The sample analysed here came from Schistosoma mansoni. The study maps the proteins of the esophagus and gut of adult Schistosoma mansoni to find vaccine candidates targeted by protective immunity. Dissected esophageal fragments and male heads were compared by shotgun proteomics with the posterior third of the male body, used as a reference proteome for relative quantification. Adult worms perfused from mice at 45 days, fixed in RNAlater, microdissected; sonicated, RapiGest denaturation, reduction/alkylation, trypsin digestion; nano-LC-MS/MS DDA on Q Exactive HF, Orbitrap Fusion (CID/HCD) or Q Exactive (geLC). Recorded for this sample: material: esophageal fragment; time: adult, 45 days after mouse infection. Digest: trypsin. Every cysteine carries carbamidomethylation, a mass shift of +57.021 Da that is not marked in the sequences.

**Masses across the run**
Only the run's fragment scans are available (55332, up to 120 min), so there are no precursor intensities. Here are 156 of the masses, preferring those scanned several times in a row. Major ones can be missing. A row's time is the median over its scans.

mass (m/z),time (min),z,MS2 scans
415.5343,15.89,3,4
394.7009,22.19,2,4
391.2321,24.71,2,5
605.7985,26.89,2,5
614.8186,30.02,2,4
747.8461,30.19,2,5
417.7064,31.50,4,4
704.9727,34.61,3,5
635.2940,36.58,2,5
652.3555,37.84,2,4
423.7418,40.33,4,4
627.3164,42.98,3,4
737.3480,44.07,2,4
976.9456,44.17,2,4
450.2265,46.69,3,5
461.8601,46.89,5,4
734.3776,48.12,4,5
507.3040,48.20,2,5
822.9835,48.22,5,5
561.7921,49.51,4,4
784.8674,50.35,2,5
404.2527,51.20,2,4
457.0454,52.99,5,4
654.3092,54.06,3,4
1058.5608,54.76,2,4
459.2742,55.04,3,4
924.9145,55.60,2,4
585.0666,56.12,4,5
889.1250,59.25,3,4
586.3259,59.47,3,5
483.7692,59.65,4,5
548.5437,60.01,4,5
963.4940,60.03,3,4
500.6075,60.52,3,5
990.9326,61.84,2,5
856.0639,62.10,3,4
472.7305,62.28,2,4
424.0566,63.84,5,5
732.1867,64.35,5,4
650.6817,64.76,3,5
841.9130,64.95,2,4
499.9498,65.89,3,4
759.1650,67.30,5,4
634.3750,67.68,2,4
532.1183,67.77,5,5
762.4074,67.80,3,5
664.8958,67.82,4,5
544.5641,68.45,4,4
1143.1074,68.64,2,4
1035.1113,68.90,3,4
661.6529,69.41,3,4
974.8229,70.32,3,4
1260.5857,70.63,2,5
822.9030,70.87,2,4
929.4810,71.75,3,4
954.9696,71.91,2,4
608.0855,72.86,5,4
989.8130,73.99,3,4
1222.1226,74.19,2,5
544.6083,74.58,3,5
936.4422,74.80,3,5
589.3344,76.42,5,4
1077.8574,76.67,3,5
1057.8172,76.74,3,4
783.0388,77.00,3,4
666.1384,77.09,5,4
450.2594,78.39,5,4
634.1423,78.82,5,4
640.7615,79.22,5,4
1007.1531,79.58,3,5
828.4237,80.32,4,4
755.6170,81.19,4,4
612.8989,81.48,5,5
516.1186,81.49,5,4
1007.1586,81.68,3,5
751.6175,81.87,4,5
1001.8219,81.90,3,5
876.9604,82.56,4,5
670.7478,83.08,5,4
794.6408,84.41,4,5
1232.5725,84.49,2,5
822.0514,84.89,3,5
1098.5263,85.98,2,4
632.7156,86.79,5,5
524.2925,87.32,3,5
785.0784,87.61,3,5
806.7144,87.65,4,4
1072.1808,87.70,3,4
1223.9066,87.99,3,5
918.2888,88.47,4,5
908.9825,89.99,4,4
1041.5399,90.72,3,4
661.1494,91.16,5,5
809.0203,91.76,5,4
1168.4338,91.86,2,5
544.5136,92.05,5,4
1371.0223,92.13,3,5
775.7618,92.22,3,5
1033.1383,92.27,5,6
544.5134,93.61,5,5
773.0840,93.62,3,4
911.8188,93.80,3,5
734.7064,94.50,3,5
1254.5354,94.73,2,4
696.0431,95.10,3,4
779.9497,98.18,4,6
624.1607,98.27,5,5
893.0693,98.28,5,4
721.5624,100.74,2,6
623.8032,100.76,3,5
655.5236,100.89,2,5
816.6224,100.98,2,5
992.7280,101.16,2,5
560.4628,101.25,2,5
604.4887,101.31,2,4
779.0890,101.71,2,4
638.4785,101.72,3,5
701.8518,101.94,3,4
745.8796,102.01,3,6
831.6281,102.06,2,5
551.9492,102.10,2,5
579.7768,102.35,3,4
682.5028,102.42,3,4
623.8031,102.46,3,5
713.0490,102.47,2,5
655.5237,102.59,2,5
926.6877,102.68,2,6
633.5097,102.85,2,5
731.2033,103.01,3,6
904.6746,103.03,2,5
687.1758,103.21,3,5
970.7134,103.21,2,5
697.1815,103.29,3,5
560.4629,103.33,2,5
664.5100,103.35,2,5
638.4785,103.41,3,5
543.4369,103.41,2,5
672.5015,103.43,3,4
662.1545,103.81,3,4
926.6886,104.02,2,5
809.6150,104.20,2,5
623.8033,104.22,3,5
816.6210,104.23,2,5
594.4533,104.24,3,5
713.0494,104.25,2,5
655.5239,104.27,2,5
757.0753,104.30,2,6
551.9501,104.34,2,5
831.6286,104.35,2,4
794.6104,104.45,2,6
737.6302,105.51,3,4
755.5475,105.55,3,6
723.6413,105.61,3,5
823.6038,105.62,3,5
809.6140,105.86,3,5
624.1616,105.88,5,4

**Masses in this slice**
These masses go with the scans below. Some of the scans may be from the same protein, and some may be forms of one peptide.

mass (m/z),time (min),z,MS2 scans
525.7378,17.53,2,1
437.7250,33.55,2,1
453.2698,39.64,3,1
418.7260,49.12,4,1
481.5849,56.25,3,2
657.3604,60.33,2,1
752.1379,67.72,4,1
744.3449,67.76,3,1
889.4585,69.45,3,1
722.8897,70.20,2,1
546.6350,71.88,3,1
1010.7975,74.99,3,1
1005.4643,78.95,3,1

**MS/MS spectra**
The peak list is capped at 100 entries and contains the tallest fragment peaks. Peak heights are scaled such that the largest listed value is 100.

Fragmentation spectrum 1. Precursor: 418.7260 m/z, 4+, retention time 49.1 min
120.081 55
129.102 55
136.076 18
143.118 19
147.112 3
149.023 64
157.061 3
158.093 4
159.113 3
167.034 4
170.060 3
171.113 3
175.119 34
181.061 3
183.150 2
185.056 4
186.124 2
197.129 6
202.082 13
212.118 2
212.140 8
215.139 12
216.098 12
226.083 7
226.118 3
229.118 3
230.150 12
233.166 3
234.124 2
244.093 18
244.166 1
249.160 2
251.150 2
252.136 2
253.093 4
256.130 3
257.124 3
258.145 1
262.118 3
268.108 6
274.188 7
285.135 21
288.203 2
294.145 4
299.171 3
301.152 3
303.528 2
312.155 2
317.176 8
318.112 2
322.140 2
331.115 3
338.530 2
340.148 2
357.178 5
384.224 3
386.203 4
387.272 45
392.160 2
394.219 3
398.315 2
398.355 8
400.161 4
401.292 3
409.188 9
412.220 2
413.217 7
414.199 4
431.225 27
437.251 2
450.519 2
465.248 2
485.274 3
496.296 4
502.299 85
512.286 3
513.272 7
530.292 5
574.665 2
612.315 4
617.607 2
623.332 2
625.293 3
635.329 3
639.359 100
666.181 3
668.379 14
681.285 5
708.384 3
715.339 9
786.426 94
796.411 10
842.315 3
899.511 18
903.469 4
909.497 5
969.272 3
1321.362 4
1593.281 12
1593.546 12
Identified fragments: F immonium at 120.081, y(1)-NH3 at 158.093, y(1) at 175.119, internal-SN at 202.082, b(2)-H2O at 212.140, internal-NE-CO at 216.098, internal-NE-H2O at 226.083, internal-DL at 229.118, b(2) at 230.150, internal-NE at 244.093, internal-HD at 253.093, y(2) at 274.188, internal-FH at 285.135, b(3)-H2O at 299.171, internal-SNV at 301.152, internal-NEI at 357.178, y(3) at 387.272, internal-FHD at 400.161, b(4)-H2O at 413.217, b(4)-NH3 at 414.199, b(4) at 431.225, internal-HDLV at 465.248, y(4)-NH3 at 485.274, y(4) at 502.299, b(5)-H2O at 512.286, b(5)-NH3 at 513.272, b(5) at 530.292, y(5) at 639.359, y(6) at 786.426, y(7) at 899.511
Peptide call: TKSNVNEIFHDLVR 0.99

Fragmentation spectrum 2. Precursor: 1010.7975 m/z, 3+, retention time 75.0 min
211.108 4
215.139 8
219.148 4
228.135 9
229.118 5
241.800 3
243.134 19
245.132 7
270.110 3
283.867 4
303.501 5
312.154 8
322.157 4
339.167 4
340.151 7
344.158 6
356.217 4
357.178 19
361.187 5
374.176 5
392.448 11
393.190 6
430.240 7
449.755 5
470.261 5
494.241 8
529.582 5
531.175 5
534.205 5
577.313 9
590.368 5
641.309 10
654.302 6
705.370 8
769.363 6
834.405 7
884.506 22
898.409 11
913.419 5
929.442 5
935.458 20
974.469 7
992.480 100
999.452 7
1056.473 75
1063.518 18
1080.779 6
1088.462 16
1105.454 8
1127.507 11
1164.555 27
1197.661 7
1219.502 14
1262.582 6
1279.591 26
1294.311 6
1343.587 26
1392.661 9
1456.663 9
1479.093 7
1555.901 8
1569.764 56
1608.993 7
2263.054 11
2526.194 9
Identified fragments: b(2)-NH3 at 211.108, internal-EI-CO at 215.139, b(2) at 228.135, internal-VE at 229.118, internal-EI at 243.134, internal-ML at 245.132, y(5)-H2O++ at 312.154, y(2) at 322.157, b(3)-H2O at 339.167, b(3)-NH3 at 340.151, internal-SQQ at 344.158, internal-LEI at 356.217, b(3) at 357.178, internal-MLE at 374.176, y(3) at 393.190, y(4)-CH4SO at 430.240, b(4) at 470.261, y(4) at 494.241, internal-CMLE at 534.205, y(5) at 641.309, b(6)-H2O at 654.302, y(6)-CH4SO at 705.370, y(6) at 769.363, y(7)-CH4SO at 834.405, y(7) at 898.409, y(8)-CH4SO at 935.458, y(9)-CH4SO at 992.480, y(8) at 999.452, y(9) at 1056.473, y(10)-CH4SO at 1063.518, b(9) at 1088.462, y(10) at 1127.507, y(11)-CH4SO at 1164.555, b(10) at 1219.502, y(12)-CH4SO at 1279.591, y(12) at 1343.587, y(13) at 1456.663, y(14) at 1569.764
Peptide call: QVEIDSQQCMLEILDTAGTEQFTAM[Oxidation]R 0.99

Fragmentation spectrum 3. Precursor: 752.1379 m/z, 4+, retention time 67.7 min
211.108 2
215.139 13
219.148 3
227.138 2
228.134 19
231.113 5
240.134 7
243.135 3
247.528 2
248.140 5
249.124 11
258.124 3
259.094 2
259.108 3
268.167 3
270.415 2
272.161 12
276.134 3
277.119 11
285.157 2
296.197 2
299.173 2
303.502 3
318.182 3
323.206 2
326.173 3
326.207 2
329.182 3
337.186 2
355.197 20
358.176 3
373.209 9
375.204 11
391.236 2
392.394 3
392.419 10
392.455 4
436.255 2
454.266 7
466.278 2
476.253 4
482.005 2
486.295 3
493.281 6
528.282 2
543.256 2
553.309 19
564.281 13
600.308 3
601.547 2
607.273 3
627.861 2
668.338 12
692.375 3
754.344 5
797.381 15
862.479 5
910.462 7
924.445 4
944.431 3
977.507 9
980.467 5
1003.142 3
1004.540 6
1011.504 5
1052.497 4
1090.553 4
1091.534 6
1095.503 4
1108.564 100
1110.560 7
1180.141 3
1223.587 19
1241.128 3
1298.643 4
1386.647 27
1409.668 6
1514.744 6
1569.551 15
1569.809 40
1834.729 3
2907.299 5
Identified fragments: internal-LT at 215.139, internal-VQ at 228.134, internal-IE at 243.135, internal-QF-CO at 248.140, b(3) at 272.161, internal-QF at 276.134, internal-VQG at 285.157, internal-QGI at 299.173, internal-GIF at 318.182, internal-TVQ at 329.182, b(4)-H2O at 355.197, b(4) at 373.209, internal-VQF at 375.204, b(5)-H2O at 454.266, y(3) at 466.278, internal-TVQF at 476.253, y(4) at 553.309, y(5) at 668.338, y(6) at 797.381, y(7) at 910.462, y(8) at 1011.504, y(9)-H2O at 1090.553, y(9)-NH3 at 1091.534, y(9) at 1108.564, y(10) at 1223.587, y(11) at 1386.647, y(12) at 1514.744
Peptide call: SALTVQFVQGIFAEKYDPTIEDSYRK 0.90

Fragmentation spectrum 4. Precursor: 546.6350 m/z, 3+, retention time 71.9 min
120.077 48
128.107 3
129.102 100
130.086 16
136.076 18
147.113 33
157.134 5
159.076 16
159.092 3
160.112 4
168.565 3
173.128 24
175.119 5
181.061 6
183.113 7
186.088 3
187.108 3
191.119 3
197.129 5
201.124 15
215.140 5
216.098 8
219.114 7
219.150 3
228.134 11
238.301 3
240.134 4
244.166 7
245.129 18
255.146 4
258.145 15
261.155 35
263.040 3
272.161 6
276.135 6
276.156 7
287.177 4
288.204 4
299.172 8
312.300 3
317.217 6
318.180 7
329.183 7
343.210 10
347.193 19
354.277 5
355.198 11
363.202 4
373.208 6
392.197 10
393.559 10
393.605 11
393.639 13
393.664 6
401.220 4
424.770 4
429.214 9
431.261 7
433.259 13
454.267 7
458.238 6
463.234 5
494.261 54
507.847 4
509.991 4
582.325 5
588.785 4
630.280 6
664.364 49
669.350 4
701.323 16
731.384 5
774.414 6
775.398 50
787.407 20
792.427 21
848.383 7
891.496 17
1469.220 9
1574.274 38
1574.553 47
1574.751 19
Identified fragments: y(1)-H2O at 129.102, y(1)-NH3 at 130.086, y(1) at 147.113, b(2) at 159.076, a(3) at 244.166, y(2)-H2O at 258.145, b(3) at 272.161, y(2) at 276.156, internal-QGI at 299.172, internal-GIF at 318.180, y(3)-H2O at 329.183, y(3) at 347.193, b(4)-H2O at 355.198, b(4) at 373.208, b(5)-H2O at 454.267, y(4) at 494.261, b(6)-H2O at 582.325, y(6) at 664.364, y(7)-H2O at 774.414, y(7)-NH3 at 775.398, y(7) at 792.427, y(8) at 891.496
Peptide call: SALTVQFVQGIFAEK 0.99

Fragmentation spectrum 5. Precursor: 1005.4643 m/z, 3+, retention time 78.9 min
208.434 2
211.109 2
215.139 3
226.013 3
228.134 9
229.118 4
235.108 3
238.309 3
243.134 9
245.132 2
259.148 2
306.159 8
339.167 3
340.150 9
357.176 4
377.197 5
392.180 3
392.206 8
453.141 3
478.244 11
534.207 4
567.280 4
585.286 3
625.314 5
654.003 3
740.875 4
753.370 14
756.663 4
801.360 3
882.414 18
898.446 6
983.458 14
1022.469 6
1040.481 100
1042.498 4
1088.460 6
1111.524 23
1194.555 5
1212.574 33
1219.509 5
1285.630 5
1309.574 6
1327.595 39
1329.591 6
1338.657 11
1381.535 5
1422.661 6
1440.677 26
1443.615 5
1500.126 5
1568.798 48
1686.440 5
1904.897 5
Against scan 2, the neutral mass is about 16.00 Da lighter. Recurring here: that scan's b(2), b(3), b(9) and b(10). Moved by the same mass: that scan's y(2) to 306.159, y(3) to 377.197, y(4) to 478.244, y(5) to 625.314, y(6) to 753.370.
Identified fragments: b(2)-NH3 at 211.109, internal-EI-CO at 215.139, b(2) at 228.134, internal-VE at 229.118, internal-EI at 243.134, internal-ML at 245.132, y(2) at 306.159, b(3)-H2O at 339.167, b(3)-NH3 at 340.150, b(3) at 357.176, y(3) at 377.197, y(4) at 478.244, internal-CMLE at 534.207, b(5)-H2O at 567.280, b(5) at 585.286, y(5) at 625.314, y(6) at 753.370, y(7) at 882.414, y(16)++ at 898.446, y(8) at 983.458, y(9)-H2O at 1022.469, y(9) at 1040.481, b(9) at 1088.460, y(10) at 1111.524, y(11)-H2O at 1194.555, y(11) at 1212.574, b(10) at 1219.509, y(12)-H2O at 1309.574, y(12) at 1327.595, y(13)-H2O at 1422.661, y(13) at 1440.677, b(12)-H2O at 1443.615
Peptide call: QVEIDSQQCMLEILDTAGTEQFTAMR 0.90

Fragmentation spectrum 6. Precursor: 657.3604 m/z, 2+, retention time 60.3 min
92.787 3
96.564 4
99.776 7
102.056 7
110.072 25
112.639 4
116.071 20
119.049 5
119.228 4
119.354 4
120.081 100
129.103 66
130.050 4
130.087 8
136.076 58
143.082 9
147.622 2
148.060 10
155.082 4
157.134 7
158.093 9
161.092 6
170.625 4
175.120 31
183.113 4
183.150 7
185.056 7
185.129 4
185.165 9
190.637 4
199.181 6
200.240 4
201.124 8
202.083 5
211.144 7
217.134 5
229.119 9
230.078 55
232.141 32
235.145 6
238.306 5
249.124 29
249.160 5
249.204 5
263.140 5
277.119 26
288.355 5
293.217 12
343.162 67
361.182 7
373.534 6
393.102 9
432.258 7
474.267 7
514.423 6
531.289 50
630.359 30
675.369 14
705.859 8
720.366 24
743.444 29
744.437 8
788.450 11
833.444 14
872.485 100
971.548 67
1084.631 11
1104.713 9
Identified fragments: E immonium at 102.056, y(1)-NH3 at 158.093, y(1) at 175.120, internal-DL-CO at 201.124, a(2) at 202.083, internal-DL at 229.119, b(2) at 230.078, y(2) at 232.141, b(3) at 343.162, y(3) at 361.182, y(4) at 474.267, y(5) at 531.289, y(6) at 630.359, y(7) at 743.444, y(8) at 872.485, y(9) at 971.548, y(10) at 1084.631
Peptide call: NDLVELVGIEGR 0.99

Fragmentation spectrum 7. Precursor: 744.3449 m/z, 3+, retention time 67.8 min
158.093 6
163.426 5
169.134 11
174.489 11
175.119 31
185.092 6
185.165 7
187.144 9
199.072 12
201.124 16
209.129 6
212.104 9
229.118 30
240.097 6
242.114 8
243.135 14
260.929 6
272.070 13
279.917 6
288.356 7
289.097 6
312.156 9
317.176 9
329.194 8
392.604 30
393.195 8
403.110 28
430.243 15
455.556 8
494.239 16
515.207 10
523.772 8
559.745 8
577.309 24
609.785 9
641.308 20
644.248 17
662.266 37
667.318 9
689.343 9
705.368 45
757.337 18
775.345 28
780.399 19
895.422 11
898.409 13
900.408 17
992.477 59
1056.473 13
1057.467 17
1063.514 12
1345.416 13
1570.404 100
Compared with scan 2, this peptide measures about 799.36 Da lighter. Recurring here: that scan's y(3), y(4), y(5), y(7) and y(9). Moved by the same mass: scan 2's b(9) to 289.097 (b(2) here).
Identified fragments: y(1)-NH3 at 158.093, y(1) at 175.119, b(2)-NH3 at 272.070, b(2) at 289.097, y(5)-H2O++ at 312.156, y(3)-CH4SO at 329.194, y(3) at 393.195, b(3)-NH3 at 403.110, y(4)-CH4SO at 430.243, y(4) at 494.239, b(4)-H2O at 515.207, y(5)-CH4SO at 577.309, y(5) at 641.308, b(5)-H2O at 644.248, b(5) at 662.266, y(6)-CH4SO at 705.368, b(6)-H2O at 757.337, b(6) at 775.345, y(7) at 898.409, y(9)-CH4SO at 992.477, y(9) at 1056.473, y(10)-CH4SO at 1063.514
Peptide call: QCMLEILDTAGTEQFTAM[Oxidation]R 0.99

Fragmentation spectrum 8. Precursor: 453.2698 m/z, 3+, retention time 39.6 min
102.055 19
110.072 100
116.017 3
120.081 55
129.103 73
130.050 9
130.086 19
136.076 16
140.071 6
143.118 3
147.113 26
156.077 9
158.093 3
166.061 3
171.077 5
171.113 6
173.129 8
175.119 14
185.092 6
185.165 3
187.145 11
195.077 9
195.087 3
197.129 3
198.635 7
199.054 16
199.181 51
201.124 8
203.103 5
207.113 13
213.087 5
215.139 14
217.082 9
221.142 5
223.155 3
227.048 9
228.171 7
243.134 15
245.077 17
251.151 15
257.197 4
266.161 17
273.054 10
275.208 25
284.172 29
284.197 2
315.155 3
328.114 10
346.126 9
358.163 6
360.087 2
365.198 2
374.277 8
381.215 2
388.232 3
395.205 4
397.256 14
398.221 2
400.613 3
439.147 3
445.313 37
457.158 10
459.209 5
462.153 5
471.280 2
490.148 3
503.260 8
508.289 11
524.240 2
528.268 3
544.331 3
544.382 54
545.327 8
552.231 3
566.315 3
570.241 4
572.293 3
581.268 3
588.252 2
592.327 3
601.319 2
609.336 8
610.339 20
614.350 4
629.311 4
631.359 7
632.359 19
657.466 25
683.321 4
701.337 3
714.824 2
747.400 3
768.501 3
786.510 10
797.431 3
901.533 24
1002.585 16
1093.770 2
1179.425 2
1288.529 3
Identified fragments: E immonium at 102.055, y(1)-H2O at 129.103, y(1)-NH3 at 130.086, y(1) at 147.113, a(2) at 199.181, y(2)-H2O at 257.197, y(2) at 275.208, internal-IVA at 284.197, internal-ETD-H2O at 328.114, internal-ETD at 346.126, internal-DEI at 358.163, y(3) at 374.277, y(4) at 445.313, internal-LETD at 459.209, y(5) at 544.382, y(10)++ at 566.315, b(5) at 572.293, y(11)-NH3++ at 614.350, y(6) at 657.466, b(6)-H2O at 683.321, b(6) at 701.337, y(7)-H2O at 768.501, y(7) at 786.510, y(8) at 901.533, y(9) at 1002.585
Peptide call: LLETDEIVAVKK 0.99

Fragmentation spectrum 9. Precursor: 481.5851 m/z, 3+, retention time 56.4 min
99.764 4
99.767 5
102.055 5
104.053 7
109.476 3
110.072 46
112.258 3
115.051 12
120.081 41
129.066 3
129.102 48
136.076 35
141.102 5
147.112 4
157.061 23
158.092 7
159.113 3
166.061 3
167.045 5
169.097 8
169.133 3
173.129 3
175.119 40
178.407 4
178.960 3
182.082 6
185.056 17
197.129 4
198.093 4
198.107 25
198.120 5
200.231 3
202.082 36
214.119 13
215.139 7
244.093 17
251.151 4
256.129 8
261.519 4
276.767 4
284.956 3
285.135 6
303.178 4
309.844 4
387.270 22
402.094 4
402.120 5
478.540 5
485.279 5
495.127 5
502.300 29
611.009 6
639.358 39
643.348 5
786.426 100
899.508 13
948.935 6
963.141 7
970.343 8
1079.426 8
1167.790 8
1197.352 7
Against scan 1, the neutral mass is about 229.14 Da lighter. Shared peaks include scan 1's y(1), y(3), y(4), y(5), y(6) and y(7). Shifted by that mass: scan 1's b(4) to 202.082 (b(2) here).
Identified fragments: E immonium at 102.055, H immonium at 110.072, F immonium at 120.081, y(1)-NH3 at 158.092, y(1) at 175.119, b(2)-NH3 at 185.056, b(2) at 202.082, internal-NV at 214.119, internal-NE at 244.093, internal-FH at 285.135, y(3) at 387.270, y(4) at 502.300, y(5) at 639.358, y(6) at 786.426, y(7) at 899.508
Peptide call: SNVNEIFHDLVR 0.99

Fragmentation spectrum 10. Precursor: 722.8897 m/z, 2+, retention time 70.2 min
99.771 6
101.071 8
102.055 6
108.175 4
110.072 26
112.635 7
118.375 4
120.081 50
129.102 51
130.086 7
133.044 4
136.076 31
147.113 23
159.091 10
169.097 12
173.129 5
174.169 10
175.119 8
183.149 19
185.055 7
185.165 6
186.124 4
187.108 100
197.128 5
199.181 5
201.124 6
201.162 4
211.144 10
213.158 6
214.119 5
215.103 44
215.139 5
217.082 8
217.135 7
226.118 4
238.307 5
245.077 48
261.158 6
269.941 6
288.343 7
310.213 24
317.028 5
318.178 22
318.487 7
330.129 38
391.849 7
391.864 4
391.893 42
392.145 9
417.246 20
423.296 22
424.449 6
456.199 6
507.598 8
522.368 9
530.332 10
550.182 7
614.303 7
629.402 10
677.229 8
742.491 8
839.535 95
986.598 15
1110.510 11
Identified fragments: E immonium at 102.055, F immonium at 120.081, y(1)-H2O at 129.102, y(1)-NH3 at 130.086, y(1) at 147.113, internal-PL-CO at 183.149, a(2) at 187.108, internal-PL at 211.144, b(2) at 215.103, internal-DE-CO at 217.082, internal-DE at 245.077, y(2) at 261.158, internal-PLV at 310.213, y(3) at 318.178, b(3) at 330.129, internal-DEF at 392.145, y(4) at 417.246, internal-PLVL at 423.296, internal-PLVLV at 522.368, y(5) at 530.332, y(6) at 629.402, y(7) at 742.491, y(8) at 839.535, y(9) at 986.598
Peptide call: DVDEFPLVLVGNK 0.99

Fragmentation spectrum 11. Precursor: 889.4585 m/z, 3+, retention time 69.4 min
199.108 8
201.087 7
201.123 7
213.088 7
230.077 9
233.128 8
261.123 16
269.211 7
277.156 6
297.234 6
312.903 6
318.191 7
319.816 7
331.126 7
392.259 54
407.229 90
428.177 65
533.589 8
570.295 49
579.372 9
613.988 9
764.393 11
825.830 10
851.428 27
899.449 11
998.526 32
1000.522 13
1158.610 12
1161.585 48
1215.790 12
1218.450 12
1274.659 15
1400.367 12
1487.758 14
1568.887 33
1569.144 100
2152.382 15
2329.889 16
Identified fragments: internal-TND at 331.126, y(3) at 407.229, internal-PTND at 428.177, y(4) at 570.295, b(7) at 764.393, b(8) at 851.428, y(7) at 899.449, y(8) at 998.526, y(9) at 1161.585, y(10) at 1274.659, b(14)-NH3 at 1487.758
Peptide call: SPHDLTLSPTNDIIYVSEIYPYK picked at isotope +1 0.85

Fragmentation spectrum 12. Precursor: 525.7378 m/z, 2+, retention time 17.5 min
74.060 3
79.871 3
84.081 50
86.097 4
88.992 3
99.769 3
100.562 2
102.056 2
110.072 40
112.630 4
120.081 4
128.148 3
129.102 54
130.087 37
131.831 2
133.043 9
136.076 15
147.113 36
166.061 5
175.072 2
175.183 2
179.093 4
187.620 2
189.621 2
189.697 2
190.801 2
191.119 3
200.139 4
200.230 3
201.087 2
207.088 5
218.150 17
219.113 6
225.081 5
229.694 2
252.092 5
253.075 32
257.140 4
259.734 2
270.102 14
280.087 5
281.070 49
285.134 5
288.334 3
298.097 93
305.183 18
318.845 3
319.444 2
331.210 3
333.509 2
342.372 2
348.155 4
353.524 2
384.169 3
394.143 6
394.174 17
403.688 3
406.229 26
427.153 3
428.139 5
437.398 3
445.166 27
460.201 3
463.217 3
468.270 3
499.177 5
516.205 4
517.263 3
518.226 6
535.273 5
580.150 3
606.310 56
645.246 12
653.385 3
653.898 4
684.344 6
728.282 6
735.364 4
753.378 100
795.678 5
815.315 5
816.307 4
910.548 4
Identified fragments: T immonium at 74.060, K-NH3 immonium at 84.081, E immonium at 102.056, H immonium at 110.072, F immonium at 120.081, y(1)-H2O at 129.102, y(1)-NH3 at 130.087, a(1) at 133.043, y(1) at 147.113, internal-FA-CO at 191.119, y(2)-H2O at 200.139, internal-AE at 201.087, y(2) at 218.150, internal-FA at 219.113, internal-HF-CO at 257.140, a(2) at 270.102, b(2)-H2O at 280.087, internal-HF at 285.134, b(2) at 298.097, y(3) at 305.183, internal-FAE at 348.155, y(4) at 406.229, b(3)-H2O at 427.153, b(3) at 445.166, b(4) at 516.205, y(5)-H2O at 517.263, y(5) at 535.273, y(6) at 606.310, b(5) at 645.246, b(6)-H2O at 728.282, y(7)-H2O at 735.364, y(7) at 753.378, b(7)-H2O at 815.315
Peptide call: CHFAETSAK 0.99

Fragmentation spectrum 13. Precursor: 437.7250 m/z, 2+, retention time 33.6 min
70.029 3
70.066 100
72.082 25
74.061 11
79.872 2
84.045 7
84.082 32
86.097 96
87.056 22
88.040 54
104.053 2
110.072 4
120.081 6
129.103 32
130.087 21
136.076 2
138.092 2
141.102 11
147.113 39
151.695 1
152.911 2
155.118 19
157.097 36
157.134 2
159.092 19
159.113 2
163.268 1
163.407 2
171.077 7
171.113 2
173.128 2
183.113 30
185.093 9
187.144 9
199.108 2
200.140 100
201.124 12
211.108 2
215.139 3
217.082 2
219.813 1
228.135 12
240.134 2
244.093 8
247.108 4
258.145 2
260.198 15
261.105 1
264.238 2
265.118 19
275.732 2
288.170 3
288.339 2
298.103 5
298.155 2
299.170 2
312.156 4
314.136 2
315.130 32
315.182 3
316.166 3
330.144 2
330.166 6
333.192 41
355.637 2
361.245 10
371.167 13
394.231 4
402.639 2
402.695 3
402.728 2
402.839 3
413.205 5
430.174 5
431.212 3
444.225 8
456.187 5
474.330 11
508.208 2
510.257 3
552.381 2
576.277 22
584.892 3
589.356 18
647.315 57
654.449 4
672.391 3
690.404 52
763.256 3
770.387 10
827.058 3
Identified fragments: E-H2O immonium at 84.045, K-NH3 immonium at 84.082, L/I immonium at 86.097, a(1) at 87.056, y(1)-H2O at 129.103, y(1)-NH3 at 130.087, y(1) at 147.113, W immonium at 159.092, a(2) at 200.140, b(2)-NH3 at 211.108, b(2) at 228.135, b(3) at 299.170, internal-ANE at 315.130, y(2)-H2O at 315.182, y(2)-NH3 at 316.166, y(2) at 333.192, internal-NEW at 430.174, y(3)-H2O at 444.225, y(4) at 576.277, y(5) at 647.315
Peptide call: NLANEWK 0.90
Likely interfering peptide: SPTDLTLK (2+), giving b(2) at 185.093, y(2) at 260.198, y(3) at 361.245, y(4) at 474.330, y(5) at 589.356, y(6) at 690.404

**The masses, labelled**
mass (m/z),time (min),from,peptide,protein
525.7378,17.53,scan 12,CHFAETSAK,small monomeric GTPase (G4VFV4)
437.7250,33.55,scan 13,NLANEWK,small monomeric GTPase (G4VFV4)
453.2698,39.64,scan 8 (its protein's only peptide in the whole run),LLETDEIVAVKK,Putative glycogen synthase kinase 3-related (Gsk3) (G4V7H6) (rests on one peptide)
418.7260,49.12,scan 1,TKSNVNEIFHDLVR,small monomeric GTPase (G4VFV4)
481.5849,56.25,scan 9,SNVNEIFHDLVR,small monomeric GTPase (G4VFV4)
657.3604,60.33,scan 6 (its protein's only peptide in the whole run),NDLVELVGIEGR,Peptidylglycine monooxygenase (A0A5K4FA92) (rests on one peptide)
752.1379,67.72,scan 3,SALTVQFVQGIFAEKYDPTIEDSYRK,small monomeric GTPase (G4VFV4)
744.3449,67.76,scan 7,QCMLEILDTAGTEQFTAM[Oxidation]R,small monomeric GTPase (G4VFV4)
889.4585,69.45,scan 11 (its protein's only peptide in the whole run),SPHDLTLSPTNDIIYVSEIYPYK picked at isotope +1,Peptidylglycine monooxygenase (A0A5K4FA92) (rests on one peptide)
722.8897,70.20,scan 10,DVDEFPLVLVGNK,small monomeric GTPase (G4VFV4)
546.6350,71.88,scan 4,SALTVQFVQGIFAEK,small monomeric GTPase (G4VFV4)
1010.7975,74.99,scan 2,QVEIDSQQCMLEILDTAGTEQFTAM[Oxidation]R,small monomeric GTPase (G4VFV4)
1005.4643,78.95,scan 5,QVEIDSQQCMLEILDTAGTEQFTAMR,small monomeric GTPase (G4VFV4)

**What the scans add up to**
- Scans 1, 2, 3, 4, 5, 7, 9, 10, 12 and 13: 9 peptides of small monomeric GTPase (G4VFV4). These scans cover residues 17-68, 105-117 and 133-162 of its 184 residues.
- Scans 6 and 11: 2 peptides of Peptidylglycine monooxygenase (A0A5K4FA92). These scans cover residues 733-755 and 774-785 of its 969 residues.